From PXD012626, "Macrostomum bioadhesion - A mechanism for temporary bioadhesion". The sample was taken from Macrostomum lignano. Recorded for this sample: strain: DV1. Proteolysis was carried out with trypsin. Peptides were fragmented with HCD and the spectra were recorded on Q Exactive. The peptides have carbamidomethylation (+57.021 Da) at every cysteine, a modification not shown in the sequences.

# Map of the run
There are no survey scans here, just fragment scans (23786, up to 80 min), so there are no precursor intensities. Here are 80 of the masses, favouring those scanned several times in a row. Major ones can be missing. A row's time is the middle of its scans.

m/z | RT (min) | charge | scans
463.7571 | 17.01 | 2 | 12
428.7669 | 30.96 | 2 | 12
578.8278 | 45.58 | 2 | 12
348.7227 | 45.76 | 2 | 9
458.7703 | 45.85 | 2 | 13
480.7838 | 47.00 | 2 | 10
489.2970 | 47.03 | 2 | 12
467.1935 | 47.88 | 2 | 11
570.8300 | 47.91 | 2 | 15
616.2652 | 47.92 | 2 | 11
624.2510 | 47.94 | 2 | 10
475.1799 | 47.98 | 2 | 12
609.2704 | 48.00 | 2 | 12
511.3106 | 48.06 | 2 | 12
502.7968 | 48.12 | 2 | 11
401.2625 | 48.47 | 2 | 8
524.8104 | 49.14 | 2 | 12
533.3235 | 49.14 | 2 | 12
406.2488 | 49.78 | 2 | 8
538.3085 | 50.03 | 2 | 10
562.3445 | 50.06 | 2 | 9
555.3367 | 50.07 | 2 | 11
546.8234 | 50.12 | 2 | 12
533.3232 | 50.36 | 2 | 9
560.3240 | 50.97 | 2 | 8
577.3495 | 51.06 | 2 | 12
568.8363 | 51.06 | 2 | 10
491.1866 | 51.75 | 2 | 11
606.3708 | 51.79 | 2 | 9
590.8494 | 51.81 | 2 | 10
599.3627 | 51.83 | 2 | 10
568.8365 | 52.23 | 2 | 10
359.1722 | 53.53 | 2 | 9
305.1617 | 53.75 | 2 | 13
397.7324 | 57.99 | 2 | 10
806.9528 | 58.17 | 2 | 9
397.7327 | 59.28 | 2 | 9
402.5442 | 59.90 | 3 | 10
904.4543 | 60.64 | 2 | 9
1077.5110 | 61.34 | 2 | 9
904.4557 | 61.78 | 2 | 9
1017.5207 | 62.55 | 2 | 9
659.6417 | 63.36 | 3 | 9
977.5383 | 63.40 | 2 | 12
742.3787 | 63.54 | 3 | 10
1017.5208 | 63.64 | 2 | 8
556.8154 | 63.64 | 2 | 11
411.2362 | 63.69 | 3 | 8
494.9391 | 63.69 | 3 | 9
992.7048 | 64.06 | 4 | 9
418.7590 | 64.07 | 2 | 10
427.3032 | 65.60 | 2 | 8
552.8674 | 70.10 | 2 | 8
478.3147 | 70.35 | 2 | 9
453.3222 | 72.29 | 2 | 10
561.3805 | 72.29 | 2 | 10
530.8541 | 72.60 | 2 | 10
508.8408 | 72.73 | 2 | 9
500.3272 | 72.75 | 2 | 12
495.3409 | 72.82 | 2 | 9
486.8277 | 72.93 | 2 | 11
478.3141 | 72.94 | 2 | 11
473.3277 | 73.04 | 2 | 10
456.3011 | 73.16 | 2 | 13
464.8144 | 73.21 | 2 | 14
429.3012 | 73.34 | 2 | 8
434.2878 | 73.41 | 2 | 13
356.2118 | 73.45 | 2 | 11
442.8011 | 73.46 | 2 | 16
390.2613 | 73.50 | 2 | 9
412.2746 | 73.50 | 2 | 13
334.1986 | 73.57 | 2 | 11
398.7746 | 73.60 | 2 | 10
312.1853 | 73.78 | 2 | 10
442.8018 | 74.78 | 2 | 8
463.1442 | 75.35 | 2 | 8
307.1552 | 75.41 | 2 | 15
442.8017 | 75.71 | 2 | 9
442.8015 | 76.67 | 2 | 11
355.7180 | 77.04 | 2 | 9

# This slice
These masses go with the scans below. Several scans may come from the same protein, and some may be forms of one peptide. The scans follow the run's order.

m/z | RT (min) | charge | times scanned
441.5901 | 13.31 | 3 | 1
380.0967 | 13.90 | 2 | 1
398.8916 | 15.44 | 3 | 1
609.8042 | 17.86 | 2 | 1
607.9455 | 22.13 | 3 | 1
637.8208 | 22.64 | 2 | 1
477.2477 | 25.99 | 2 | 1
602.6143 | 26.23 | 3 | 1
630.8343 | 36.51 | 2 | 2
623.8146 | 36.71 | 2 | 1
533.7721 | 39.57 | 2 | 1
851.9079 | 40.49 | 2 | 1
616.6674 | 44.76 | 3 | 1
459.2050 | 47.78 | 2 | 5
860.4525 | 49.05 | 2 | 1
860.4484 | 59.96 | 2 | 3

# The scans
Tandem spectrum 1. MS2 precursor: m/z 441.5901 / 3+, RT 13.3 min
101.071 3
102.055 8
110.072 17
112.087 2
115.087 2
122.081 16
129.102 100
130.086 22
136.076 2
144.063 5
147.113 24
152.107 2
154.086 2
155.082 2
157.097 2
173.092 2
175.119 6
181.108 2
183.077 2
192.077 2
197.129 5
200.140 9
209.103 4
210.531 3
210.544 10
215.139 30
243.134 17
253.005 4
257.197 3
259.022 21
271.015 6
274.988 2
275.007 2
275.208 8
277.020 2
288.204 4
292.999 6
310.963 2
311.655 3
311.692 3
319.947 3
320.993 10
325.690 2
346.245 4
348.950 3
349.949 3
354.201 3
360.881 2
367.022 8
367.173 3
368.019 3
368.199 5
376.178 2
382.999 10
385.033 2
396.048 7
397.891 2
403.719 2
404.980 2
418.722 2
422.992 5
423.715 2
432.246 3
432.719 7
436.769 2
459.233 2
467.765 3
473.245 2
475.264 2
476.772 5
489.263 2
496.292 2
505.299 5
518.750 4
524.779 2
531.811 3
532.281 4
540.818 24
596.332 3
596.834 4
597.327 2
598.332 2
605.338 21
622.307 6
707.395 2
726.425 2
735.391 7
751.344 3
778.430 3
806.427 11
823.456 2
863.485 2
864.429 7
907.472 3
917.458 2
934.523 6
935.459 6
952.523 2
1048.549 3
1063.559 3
Potential peptides:
* LEAHRQELAKK (99%)
Source protein: Hsp90 chaperone protein kinase-targeting subunit (BOX15_Mlig012752g2, A0A267DQN6)
Assigned peaks:
129.102  y1-H2O
215.139  a2
540.818  y9²⁺
147.113  y1
130.086  y1-NH3
605.338  y10²⁺
243.134  b2
110.072  immonium H
102.055  immonium E
275.208  y2
735.391  b6
432.719  b7²⁺
864.429  b7
505.299  y8²⁺
368.199  b6²⁺
596.834  y10-H2O²⁺ 13C
346.245  y3
596.332  y10-H2O²⁺
257.197  y2-H2O
101.071  immonium Q
531.811  y9-H2O²⁺
1048.549  b9
112.087  immonium R-NH3
360.881  y9³⁺
707.395  a6
524.779  b9²⁺
489.263  b8²⁺
423.715  b7-H2O²⁺
436.769  y7²⁺
496.292  y8-H2O²⁺

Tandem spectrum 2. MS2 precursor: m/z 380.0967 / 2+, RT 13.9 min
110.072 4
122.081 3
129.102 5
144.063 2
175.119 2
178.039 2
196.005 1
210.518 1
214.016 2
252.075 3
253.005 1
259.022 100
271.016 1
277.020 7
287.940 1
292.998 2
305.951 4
Potential peptides: unassigned

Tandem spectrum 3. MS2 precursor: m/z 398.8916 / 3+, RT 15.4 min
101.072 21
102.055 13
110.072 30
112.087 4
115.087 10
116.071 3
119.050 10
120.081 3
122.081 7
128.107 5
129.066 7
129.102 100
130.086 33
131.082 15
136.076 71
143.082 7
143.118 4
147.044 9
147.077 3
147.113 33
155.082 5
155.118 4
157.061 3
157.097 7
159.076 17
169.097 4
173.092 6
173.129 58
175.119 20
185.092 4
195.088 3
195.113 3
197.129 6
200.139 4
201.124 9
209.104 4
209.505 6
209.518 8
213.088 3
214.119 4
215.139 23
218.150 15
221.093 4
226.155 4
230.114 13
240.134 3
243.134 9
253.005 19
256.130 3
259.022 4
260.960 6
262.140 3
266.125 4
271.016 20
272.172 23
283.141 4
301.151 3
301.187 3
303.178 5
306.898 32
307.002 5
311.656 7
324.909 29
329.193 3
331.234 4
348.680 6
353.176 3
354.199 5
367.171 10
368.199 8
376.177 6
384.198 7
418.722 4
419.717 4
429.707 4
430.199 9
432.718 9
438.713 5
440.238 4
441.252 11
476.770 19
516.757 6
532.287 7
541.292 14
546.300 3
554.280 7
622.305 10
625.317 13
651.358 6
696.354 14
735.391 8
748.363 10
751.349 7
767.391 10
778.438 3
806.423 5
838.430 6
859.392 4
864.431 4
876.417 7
Against scan 1, the neutral mass is about 128.10 Da lighter. The peaks in common include scan 1's b2, b6, b6²⁺, b7, b7²⁺ and y1. Moved by the same mass, divided by the ion's charge: that scan's y3 to 218.150 (y2 here), y8²⁺ to 441.252 (y7²⁺ here), y9²⁺ to 476.770 (y8²⁺ here), y10²⁺ to 541.292 (y9²⁺ here).
Potential peptides:
* LEAHRQELAK (99%)
Source protein: Hsp90 chaperone protein kinase-targeting subunit (BOX15_Mlig012752g2, A0A267DQN6)
Assigned peaks:
129.102  y1-H2O
147.113  y1
130.086  y1-NH3
110.072  immonium H
215.139  a2
101.072  immonium Q
476.770  y8²⁺
218.150  y2
541.292  y9²⁺
102.055  immonium E
441.252  y7²⁺
201.124  y2-NH3
432.718  b7²⁺
243.134  b2
368.199  b6²⁺
735.391  b6
532.287  y9-H2O²⁺
864.431  b7
112.087  immonium R-NH3
200.139  y2-H2O
331.234  y3

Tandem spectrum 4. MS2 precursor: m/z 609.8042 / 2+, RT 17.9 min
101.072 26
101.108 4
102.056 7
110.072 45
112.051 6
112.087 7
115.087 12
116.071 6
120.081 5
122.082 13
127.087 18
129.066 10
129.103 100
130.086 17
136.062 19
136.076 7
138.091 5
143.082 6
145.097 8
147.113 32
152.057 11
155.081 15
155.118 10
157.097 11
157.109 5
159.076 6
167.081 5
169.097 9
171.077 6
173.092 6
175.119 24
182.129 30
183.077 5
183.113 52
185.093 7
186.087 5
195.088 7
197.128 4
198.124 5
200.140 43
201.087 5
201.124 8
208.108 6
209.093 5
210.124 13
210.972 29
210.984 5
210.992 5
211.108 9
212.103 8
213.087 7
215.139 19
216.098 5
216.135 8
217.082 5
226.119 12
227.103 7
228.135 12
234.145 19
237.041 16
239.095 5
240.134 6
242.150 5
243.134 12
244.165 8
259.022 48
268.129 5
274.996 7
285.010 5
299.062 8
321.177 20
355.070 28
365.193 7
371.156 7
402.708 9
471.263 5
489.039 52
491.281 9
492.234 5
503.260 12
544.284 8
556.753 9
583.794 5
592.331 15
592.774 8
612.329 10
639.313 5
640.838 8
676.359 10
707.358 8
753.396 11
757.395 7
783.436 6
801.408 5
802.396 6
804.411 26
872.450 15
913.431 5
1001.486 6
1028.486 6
Potential peptides: not identified

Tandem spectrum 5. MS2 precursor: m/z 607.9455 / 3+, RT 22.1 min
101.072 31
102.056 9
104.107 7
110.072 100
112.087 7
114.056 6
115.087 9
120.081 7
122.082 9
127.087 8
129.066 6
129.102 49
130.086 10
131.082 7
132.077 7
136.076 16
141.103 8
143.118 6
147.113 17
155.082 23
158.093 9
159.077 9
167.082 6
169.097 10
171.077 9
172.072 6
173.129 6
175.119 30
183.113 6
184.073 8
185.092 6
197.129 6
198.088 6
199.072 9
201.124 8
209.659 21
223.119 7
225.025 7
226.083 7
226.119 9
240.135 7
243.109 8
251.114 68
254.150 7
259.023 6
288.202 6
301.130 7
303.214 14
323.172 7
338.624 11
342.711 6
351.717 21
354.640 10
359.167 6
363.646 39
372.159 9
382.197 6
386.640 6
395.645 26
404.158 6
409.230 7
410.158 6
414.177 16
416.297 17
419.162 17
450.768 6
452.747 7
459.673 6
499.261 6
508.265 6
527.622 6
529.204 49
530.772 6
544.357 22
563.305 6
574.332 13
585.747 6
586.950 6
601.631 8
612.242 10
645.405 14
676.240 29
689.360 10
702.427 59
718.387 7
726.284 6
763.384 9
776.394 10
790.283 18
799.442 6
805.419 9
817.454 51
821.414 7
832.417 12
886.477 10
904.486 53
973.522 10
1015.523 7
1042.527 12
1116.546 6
Potential peptides:
* [Acetyl]-AHYDM[Oxidation]NQSDGTQLRK (99%)
Source protein: RRM domain-containing protein (BOX15_Mlig032518g1, A0A267DLK1)
Assigned peaks:
110.072  immonium H
251.114  b2
702.427  y6
904.486  y8
817.454  y7
129.102  y1-H2O
529.204  b4
101.072  immonium Q
676.240  b5
395.645  b6²⁺
544.357  y4
351.717  y6²⁺
790.283  b6
416.297  y3
147.113  y1
414.177  b3
136.076  immonium Y
303.214  y2
645.405  y5
338.624  b5²⁺
886.477  y8-H2O
130.086  y1-NH3
612.242  b5-CH4SO
159.077  int GT
243.109  int NQ
112.087  immonium R-NH3
409.230  y7²⁺
131.082  int GT-CO
301.130  int HY
223.119  a2
452.747  y8²⁺
1015.523  y9-NH3
508.265  y9-NH3²⁺
114.056  b1
799.442  y7-H2O
386.640  b6-H2O²⁺
459.673  b7²⁺
726.284  b6-CH4SO
342.711  y6-H2O²⁺

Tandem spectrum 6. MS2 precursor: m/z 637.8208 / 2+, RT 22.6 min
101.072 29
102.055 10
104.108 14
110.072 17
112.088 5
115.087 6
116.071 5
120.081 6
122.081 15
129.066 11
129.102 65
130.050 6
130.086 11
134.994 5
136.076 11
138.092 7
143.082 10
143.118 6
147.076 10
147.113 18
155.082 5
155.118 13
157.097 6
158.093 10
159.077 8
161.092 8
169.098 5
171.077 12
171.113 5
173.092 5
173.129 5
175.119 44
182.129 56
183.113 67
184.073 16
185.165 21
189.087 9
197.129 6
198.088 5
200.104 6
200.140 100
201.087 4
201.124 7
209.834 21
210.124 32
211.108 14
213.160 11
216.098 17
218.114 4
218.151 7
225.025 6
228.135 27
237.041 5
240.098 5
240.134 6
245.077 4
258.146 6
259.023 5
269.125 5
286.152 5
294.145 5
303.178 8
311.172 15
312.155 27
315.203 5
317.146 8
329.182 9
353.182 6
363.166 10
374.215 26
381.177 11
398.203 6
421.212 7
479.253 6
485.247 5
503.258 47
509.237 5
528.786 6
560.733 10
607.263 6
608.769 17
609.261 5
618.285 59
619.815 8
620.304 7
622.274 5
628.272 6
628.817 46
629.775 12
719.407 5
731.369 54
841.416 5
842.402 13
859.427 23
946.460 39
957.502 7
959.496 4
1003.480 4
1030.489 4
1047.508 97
Potential peptides:
* QVTSQIDEAQR (99%)
Source protein: Hsp90 chaperone protein kinase-targeting subunit (BOX15_Mlig012752g2, A0A267DQN6)
Assigned peaks:
200.140  a2
1047.508  y9
183.113  int VT-H2O
618.285  y5
731.369  y6
503.258  y4
628.817  parent-H2O²⁺
175.119  y1
946.460  y8
210.124  b2-H2O
101.072  a1
312.155  b3-NH3
228.135  b2
374.215  y3
859.427  y7
216.098  int SQ
311.172  b3-H2O
211.108  b2-NH3
842.402  y7-NH3
171.077  int TS-H2O
102.055  immonium E
158.093  y1-NH3
189.087  int TS
329.182  b3
317.146  int TSQ
303.178  y2
161.092  int TS-CO
201.124  int VT
421.212  y7-H2O²⁺
398.203  b4-H2O
200.104  int AQ
286.152  y2-NH3
173.092  int EA-CO
198.088  int SQ-H2O
485.247  y4-H2O
112.088  immonium R-NH3
173.129  int VT-CO
841.416  y7-H2O
201.087  int EA
245.077  int DE
1030.489  y9-NH3

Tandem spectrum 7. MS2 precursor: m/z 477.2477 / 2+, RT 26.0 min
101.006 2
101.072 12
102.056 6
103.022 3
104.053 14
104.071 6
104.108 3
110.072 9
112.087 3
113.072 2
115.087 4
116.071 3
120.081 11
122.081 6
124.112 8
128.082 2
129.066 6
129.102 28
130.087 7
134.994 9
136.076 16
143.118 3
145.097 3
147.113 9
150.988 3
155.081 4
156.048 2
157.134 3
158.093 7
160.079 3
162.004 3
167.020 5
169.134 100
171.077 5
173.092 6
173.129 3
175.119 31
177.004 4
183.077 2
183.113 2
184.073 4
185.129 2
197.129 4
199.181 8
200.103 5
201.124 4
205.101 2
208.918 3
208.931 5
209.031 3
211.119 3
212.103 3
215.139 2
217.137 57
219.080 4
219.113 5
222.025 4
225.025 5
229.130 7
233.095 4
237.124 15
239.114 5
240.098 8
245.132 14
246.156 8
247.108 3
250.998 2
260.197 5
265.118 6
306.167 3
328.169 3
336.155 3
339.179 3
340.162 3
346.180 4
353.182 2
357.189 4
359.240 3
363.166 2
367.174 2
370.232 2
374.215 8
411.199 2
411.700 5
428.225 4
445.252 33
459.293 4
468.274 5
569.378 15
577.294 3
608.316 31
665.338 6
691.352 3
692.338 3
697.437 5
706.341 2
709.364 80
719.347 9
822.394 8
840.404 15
Potential peptides:
* LMTYAQAR (99%)
Source protein: carbonyl reductase (NADPH) (A0A1I8HMV1)
Assigned peaks:
709.364  y6
217.137  a2
445.252  y4
608.316  y5
175.119  y1
136.076  immonium Y
237.124  int TY-CO
840.404  y7
245.132  b2
104.053  immonium M
101.072  immonium Q
374.215  y3
246.156  y2
822.394  y7-H2O
158.093  y1-NH3
229.130  y2-NH3
265.118  int TY
411.700  y7-H2O²⁺
200.103  int AQ
357.189  y3-NH3
233.095  int MT
428.225  y4-NH3
346.180  b3
112.087  immonium R-NH3
247.108  int TY-H2O
336.155  int TYA
328.169  b3-H2O
691.352  y6-H2O
692.338  y6-NH3
205.101  int MT-CO
363.166  int YAQ

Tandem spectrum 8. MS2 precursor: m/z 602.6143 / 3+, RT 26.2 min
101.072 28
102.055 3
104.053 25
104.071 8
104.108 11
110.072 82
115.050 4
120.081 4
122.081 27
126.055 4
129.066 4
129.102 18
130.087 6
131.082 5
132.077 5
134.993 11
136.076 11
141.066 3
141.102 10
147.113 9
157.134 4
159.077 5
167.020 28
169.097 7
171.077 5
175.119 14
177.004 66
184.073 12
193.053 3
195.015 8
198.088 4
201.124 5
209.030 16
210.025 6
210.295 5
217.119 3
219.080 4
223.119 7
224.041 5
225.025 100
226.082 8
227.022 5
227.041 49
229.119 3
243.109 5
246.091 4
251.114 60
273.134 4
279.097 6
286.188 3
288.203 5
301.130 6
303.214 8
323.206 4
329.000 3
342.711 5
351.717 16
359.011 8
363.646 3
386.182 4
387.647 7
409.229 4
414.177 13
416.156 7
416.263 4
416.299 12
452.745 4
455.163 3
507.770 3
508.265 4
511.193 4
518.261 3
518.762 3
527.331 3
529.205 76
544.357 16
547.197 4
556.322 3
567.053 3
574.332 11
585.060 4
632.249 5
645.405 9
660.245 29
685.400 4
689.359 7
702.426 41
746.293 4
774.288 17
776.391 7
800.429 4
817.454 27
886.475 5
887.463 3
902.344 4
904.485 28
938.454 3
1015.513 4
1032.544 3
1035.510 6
Relative to scan 5, this peptide measures about 15.99 Da lighter. The peaks in common include scan 5's y4, y5, y6, y6²⁺, y7, y7²⁺, y8 and y8²⁺. Moved by the same mass, divided by the ion's charge: that scan's b5 to 660.245, b6 to 774.288, b6²⁺ to 387.647.
Potential peptides:
* [Acetyl]-AHYDMNQSDGTQLRK (99%)
Source protein: RRM domain-containing protein (BOX15_Mlig032518g1, A0A267DLK1)
Assigned peaks:
110.072  immonium H
529.205  b4
251.114  b2
702.426  y6
660.245  b5
101.072  immonium Q
904.485  y8
817.454  y7
104.053  immonium M
129.102  y1-H2O
774.288  b6
351.717  y6²⁺
544.357  y4
414.177  b3
416.299  y3
136.076  immonium Y
147.113  y1
645.405  y5
303.214  y2
387.647  b6²⁺
223.119  a2
416.156  int HYD
301.130  int HY
130.087  y1-NH3
279.097  int YD
632.249  a5
131.082  int GT-CO
886.475  y8-H2O
159.077  int GT
243.109  int NQ
342.711  y6-H2O²⁺
452.745  y8²⁺
685.400  y6-NH3
323.206  y5²⁺
902.344  b7
273.134  int HY-CO
246.091  int MN
508.265  y9-NH3²⁺
386.182  a3
746.293  a6
547.197  int HYDM
1015.513  y9-NH3
800.429  y7-NH3
409.229  y7²⁺
511.193  b4-H2O
141.066  int GT-H2O
1032.544  y9
887.463  y8-NH3
507.770  y9-H2O²⁺
527.331  y4-NH3
286.188  y2-NH3

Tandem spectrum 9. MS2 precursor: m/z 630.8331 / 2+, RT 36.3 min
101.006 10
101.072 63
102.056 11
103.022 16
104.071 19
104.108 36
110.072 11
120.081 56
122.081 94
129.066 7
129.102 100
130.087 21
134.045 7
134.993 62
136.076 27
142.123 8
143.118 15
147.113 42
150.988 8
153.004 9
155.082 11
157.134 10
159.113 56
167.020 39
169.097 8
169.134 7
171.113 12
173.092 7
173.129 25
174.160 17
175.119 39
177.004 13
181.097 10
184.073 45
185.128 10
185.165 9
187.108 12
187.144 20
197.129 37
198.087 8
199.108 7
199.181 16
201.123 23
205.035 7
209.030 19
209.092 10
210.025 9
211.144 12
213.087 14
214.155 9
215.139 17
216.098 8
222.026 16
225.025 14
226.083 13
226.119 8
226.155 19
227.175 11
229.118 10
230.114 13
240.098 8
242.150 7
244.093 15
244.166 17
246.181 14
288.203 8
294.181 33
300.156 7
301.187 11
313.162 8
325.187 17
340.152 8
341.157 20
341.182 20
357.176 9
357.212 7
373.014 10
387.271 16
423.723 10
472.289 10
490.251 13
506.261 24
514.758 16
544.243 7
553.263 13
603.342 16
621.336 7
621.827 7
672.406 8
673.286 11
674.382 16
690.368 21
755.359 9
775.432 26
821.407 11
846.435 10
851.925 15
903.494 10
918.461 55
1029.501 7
Potential peptides:
* LTQPMSLDEVK (90%)
Source protein: carbonyl reductase (NADPH) (A0A1I8HMV1)
Assigned peaks:
129.102  y1-H2O
101.072  immonium Q
918.461  y8
147.113  y1
197.129  b2-H2O
130.087  y1-NH3
690.368  y6
187.144  a2
325.187  b3-H2O
215.139  b2
514.758  y9-H2O²⁺
246.181  y2
490.251  y4
821.407  y7
102.056  immonium E
1029.501  y9-NH3
357.212  y3-H2O
621.827  parent-H2O²⁺
Probable second peptide in the scan: QDLQTATDVLR [z=2] - y1 175.119, b2 244.093, y2 288.203, b3 357.176, y3 387.271, y5 603.342, y6 674.382, y7 775.432, y8 903.494

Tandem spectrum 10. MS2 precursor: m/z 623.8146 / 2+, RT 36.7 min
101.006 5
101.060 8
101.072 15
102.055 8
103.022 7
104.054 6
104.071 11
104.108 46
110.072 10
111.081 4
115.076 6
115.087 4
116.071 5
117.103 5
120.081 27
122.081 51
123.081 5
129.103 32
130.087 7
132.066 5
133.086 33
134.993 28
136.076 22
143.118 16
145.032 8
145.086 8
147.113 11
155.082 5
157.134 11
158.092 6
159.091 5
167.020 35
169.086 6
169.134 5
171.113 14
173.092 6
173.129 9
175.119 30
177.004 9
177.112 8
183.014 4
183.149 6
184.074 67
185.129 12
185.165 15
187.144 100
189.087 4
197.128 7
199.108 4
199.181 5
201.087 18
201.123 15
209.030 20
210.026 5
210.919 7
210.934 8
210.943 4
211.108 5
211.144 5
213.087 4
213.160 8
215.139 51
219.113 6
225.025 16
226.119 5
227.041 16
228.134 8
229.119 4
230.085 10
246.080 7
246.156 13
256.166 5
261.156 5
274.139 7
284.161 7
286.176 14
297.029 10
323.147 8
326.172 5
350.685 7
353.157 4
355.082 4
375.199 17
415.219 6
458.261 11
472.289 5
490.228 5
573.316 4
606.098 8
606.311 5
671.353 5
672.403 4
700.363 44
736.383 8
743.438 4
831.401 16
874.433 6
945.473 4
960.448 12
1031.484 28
Potential peptides:
* TLAEMPIDEAR picked at isotope +1 (99%)
Source protein: Hsp90 chaperone protein kinase-targeting subunit (BOX15_Mlig012752g2, A0A267DQN6)
Assigned peaks:
187.144  a2
215.139  b2
700.363  y6
175.119  y1
1031.484  y9
375.199  y3
831.401  y7
286.176  b3
246.156  y2
960.448  y8
102.055  immonium E
197.128  b2-H2O
350.685  y6²⁺
415.219  b4
104.054  immonium M
158.092  y1-NH3
490.228  y4
326.172  int PID

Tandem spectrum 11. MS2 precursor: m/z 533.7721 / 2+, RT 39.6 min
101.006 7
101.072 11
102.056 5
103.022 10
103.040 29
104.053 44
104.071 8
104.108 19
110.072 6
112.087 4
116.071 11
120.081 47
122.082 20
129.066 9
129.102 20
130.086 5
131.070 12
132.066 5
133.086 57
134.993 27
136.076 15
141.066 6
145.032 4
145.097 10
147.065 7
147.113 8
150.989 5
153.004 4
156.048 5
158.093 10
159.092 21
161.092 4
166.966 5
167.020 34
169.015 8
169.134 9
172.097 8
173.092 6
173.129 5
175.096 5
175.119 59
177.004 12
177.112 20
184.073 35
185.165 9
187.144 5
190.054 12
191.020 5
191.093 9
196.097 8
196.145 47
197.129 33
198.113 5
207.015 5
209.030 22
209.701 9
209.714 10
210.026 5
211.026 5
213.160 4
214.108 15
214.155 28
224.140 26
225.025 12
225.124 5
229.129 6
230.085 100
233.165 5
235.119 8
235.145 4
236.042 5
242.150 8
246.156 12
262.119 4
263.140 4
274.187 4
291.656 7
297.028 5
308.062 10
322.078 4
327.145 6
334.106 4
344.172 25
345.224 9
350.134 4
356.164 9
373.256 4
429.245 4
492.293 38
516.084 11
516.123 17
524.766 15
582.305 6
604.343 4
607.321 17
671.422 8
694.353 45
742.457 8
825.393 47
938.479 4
Potential peptides:
* QLMSDFVAR (99%)
Source protein: carbonyl reductase (NADPH) (A0A1I8HMV1)
Assigned peaks:
175.119  y1
825.393  y7
120.081  immonium F
694.353  y6
104.053  immonium M
492.293  y4
214.155  a2
224.140  b2-H2O
607.321  y5
524.766  parent-H2O²⁺
246.156  y2
101.072  a1
158.093  y1-NH3
345.224  y3
356.164  b3-NH3
242.150  b2
229.129  y2-NH3
225.124  b2-NH3
350.134  int SDF
112.087  immonium R-NH3
938.479  y8
334.106  int MSD

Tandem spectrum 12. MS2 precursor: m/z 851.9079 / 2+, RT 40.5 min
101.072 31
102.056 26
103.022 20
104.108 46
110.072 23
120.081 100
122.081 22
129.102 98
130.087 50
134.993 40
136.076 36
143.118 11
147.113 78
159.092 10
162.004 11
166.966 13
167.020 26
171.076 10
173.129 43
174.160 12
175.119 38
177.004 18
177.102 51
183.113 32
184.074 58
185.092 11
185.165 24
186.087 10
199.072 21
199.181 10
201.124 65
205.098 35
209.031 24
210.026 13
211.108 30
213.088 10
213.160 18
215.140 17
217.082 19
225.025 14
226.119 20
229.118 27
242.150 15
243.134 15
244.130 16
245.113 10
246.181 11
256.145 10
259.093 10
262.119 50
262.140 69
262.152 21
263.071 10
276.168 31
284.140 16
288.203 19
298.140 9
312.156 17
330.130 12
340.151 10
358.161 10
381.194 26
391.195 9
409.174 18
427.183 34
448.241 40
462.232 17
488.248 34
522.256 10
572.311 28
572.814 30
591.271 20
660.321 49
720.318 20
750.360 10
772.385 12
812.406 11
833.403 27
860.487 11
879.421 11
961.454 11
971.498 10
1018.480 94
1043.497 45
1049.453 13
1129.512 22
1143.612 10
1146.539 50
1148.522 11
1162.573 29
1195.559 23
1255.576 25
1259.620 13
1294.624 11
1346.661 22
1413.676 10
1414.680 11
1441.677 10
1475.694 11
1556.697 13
Potential peptides:
* GFGFVTYRDPDSVDK (99%)
Source protein: RRM domain-containing protein (BOX15_Mlig032518g1, A0A267DLK1)
Assigned peaks:
120.081  immonium F
129.102  y1-H2O
147.113  y1
262.140  y2
177.102  a2
262.119  b3
130.087  y1-NH3
660.321  y6
1043.497  b9
448.241  y4
136.076  immonium Y
205.098  b2
1255.576  b11
1195.559  y10
244.130  y2-H2O
1556.697  b14
1414.680  a13 13C
1294.624  y11
522.256  b9²⁺
1413.676  a13
245.113  y2-NH3
1441.677  b13
Probable second peptide in the scan: EVESLQGQLEEAESR [z=2] - y1 175.119, b2 229.118, y2 262.152, b3 358.161, y3 391.195, y4 462.232, y5 591.271, y6 720.318, y7 833.403, y8 961.454, y9 1018.480, y10 1146.539, y11 1259.620, y12 1346.661, y13 1475.694

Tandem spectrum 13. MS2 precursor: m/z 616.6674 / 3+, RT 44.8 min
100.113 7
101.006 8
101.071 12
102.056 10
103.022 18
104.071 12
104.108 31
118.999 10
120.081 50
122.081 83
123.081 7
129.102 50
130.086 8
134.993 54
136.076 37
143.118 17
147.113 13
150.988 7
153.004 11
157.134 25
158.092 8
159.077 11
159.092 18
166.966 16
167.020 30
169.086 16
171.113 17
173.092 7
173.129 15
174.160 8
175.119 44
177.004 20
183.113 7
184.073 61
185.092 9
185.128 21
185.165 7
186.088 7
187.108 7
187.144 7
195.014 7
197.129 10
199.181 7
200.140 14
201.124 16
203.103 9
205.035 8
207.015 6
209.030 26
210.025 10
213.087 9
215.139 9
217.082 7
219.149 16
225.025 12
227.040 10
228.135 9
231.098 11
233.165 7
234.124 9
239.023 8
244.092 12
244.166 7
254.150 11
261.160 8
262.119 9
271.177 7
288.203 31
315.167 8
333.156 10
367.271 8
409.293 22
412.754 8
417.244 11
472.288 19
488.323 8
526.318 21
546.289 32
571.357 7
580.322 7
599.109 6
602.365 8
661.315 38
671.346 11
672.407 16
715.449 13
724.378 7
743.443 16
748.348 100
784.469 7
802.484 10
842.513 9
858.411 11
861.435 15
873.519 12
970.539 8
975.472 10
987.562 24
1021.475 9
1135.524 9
Potential peptides:
* KLFVGGLSANISDEELR (99%)
Source protein: RRM domain-containing protein (BOX15_Mlig032518g1, A0A267DLK1)
Assigned peaks:
748.348  y6
120.081  immonium F
175.119  y1
661.315  y5
546.289  y4
288.203  y2
987.562  b10
861.435  y7
715.449  b7
873.519  b9
417.244  y3
102.056  immonium E
975.472  y8
802.484  b8
228.135  int GGL
315.167  int NIS
488.323  b4
970.539  b10-NH3
158.092  y1-NH3
602.365  b6
784.469  b8-H2O
271.177  y2-NH3

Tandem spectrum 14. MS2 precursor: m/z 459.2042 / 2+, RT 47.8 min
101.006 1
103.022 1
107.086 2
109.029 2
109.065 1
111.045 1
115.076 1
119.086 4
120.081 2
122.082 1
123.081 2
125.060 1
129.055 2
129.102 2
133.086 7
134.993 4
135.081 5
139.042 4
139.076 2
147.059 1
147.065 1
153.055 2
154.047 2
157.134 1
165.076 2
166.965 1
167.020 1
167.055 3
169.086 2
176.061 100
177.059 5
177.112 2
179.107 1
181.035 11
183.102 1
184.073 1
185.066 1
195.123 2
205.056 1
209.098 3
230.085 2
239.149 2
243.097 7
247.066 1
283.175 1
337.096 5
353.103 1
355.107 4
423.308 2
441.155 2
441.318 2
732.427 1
Potential peptides: no reliable match

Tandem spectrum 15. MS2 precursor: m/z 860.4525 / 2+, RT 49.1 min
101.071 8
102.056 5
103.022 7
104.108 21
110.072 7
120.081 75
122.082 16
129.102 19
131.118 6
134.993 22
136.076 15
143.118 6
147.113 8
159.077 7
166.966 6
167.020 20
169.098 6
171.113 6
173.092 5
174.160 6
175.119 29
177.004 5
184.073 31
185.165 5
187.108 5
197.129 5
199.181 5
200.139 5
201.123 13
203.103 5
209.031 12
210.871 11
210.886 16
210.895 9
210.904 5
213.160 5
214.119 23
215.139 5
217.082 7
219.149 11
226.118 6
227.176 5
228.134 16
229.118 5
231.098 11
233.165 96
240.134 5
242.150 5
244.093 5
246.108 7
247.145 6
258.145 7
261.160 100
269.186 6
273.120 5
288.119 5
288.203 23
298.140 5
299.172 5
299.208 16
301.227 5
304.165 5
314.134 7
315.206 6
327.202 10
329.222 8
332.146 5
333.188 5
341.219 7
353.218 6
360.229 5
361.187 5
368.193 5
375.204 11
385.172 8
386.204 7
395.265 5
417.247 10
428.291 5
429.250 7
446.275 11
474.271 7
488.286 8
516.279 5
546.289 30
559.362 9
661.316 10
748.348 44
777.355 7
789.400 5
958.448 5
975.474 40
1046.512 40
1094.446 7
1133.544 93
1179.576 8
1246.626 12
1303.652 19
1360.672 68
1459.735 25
Against scan 13, the neutral mass is about 128.09 Da lighter. The peaks in common include that scan's y1, y2, y4, y5, y6 and y8. Shifted by that mass: that scan's b4 to 360.229 (b3 here), b6 to 474.271 (b5 here).
Potential peptides:
* LFVGGLSANISDEELR (99%)
Source protein: RRM domain-containing protein (BOX15_Mlig032518g1, A0A267DLK1)
Assigned peaks:
261.160  b2
233.165  a2
1133.544  y10
120.081  immonium F
1360.672  y13
748.348  y6
1046.512  y9
975.474  y8
546.289  y4
175.119  y1
1459.735  y14
288.203  y2
214.119  int VGG
1303.652  b13
228.134  int NI
201.123  int LS
1246.626  y11
446.275  a5
219.149  int FV-CO
661.316  y5
417.247  b4
327.202  int VGGL
474.271  b5
159.077  int SA
258.145  int GLS
386.204  int LSAN
143.118  int GL-CO
171.113  int GL
247.145  int FV
958.448  y8-NH3
200.139  int NI-CO
299.172  int ANI
360.229  b3
304.165  int FVG
361.187  int FVGG
102.056  immonium E
240.134  int GLS-H2O
273.120  int SAN

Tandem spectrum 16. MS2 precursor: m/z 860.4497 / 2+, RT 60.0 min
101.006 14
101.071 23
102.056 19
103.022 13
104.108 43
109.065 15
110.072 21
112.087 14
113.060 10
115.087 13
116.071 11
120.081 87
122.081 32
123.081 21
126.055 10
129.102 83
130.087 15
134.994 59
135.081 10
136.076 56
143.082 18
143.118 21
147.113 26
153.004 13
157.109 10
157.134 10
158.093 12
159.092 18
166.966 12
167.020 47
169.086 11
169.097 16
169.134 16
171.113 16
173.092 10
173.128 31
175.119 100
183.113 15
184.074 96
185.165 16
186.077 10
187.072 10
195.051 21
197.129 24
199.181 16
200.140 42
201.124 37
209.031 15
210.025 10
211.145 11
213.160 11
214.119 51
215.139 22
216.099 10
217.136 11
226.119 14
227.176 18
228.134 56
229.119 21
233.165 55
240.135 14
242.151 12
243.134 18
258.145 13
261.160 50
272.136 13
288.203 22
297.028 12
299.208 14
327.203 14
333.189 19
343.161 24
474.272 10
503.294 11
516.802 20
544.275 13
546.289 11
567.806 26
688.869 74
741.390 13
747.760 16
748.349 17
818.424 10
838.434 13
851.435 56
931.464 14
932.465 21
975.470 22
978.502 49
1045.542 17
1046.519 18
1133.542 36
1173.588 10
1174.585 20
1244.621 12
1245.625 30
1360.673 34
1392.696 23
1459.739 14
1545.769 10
Same precursor as scan 15, but 11 min later. The peaks in common include scan 15's y2, y4, y6, y8, y9, y10, y13 and y14.
Potential peptides:
* LFVGGLSANISDEELR (99%)
Source protein: RRM domain-containing protein (BOX15_Mlig032518g1, A0A267DLK1)
Assigned peaks:
175.119  y1
120.081  immonium F
228.134  int GGL
233.165  a2
214.119  int VGG
261.160  b2
1133.542  y10
1360.673  y13
975.470  y8
288.203  y2
102.056  immonium E
1046.519  y9
748.349  y6
327.203  int VGGL
240.135  int GLS-H2O
112.087  immonium R-NH3
1459.739  y14
258.145  int GLS
158.093  y1-NH3
546.289  y4
157.109  y1-H2O
474.272  b5
1545.769  b15

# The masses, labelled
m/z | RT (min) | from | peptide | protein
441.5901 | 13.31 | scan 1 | LEAHRQELAKK | Hsp90 chaperone protein kinase-targeting subunit (A0A267DQN6)
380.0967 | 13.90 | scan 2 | unlabelled | -
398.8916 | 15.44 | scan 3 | LEAHRQELAK | Hsp90 chaperone protein kinase-targeting subunit (A0A267DQN6)
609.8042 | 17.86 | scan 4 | unlabelled | -
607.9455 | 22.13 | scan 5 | [Acetyl]-AHYDM[Oxidation]NQSDGTQLRK | RRM domain-containing protein (A0A267DLK1)
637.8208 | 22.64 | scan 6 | QVTSQIDEAQR | Hsp90 chaperone protein kinase-targeting subunit (A0A267DQN6)
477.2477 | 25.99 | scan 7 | LMTYAQAR | carbonyl reductase (NADPH) (A0A1I8HMV1)
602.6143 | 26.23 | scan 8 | [Acetyl]-AHYDMNQSDGTQLRK | RRM domain-containing protein (A0A267DLK1)
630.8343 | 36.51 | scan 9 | LTQPMSLDEVK | carbonyl reductase (NADPH) (A0A1I8HMV1)
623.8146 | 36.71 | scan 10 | TLAEMPIDEAR picked at isotope +1 | Hsp90 chaperone protein kinase-targeting subunit (A0A267DQN6)
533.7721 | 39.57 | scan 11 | QLMSDFVAR | carbonyl reductase (NADPH) (A0A1I8HMV1)
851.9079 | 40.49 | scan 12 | GFGFVTYRDPDSVDK | RRM domain-containing protein (A0A267DLK1)
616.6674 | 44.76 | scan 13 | KLFVGGLSANISDEELR | RRM domain-containing protein (A0A267DLK1)
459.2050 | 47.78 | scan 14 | unlabelled | -
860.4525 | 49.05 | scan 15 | LFVGGLSANISDEELR | RRM domain-containing protein (A0A267DLK1)
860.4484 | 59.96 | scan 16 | LFVGGLSANISDEELR | RRM domain-containing protein (A0A267DLK1)

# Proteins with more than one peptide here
- Scans 1, 3, 6 and 10: 4 peptides of Hsp90 chaperone protein kinase-targeting subunit (BOX15_Mlig012752g2, A0A267DQN6). These scans cover residues 59-69, 92-102 and 315-325 of its 385 residues.
- Scans 5, 8, 12, 13, 15 and 16: 4 peptides of RRM domain-containing protein (BOX15_Mlig032518g1, A0A267DLK1). These scans cover residues 2-32 and 148-162 of its 322 residues.
- Scans 7, 9 and 11: 3 peptides of carbonyl reductase (NADPH) (A0A1I8HMV1). These scans cover residues 160-179 and 204-211 of its 567 residues.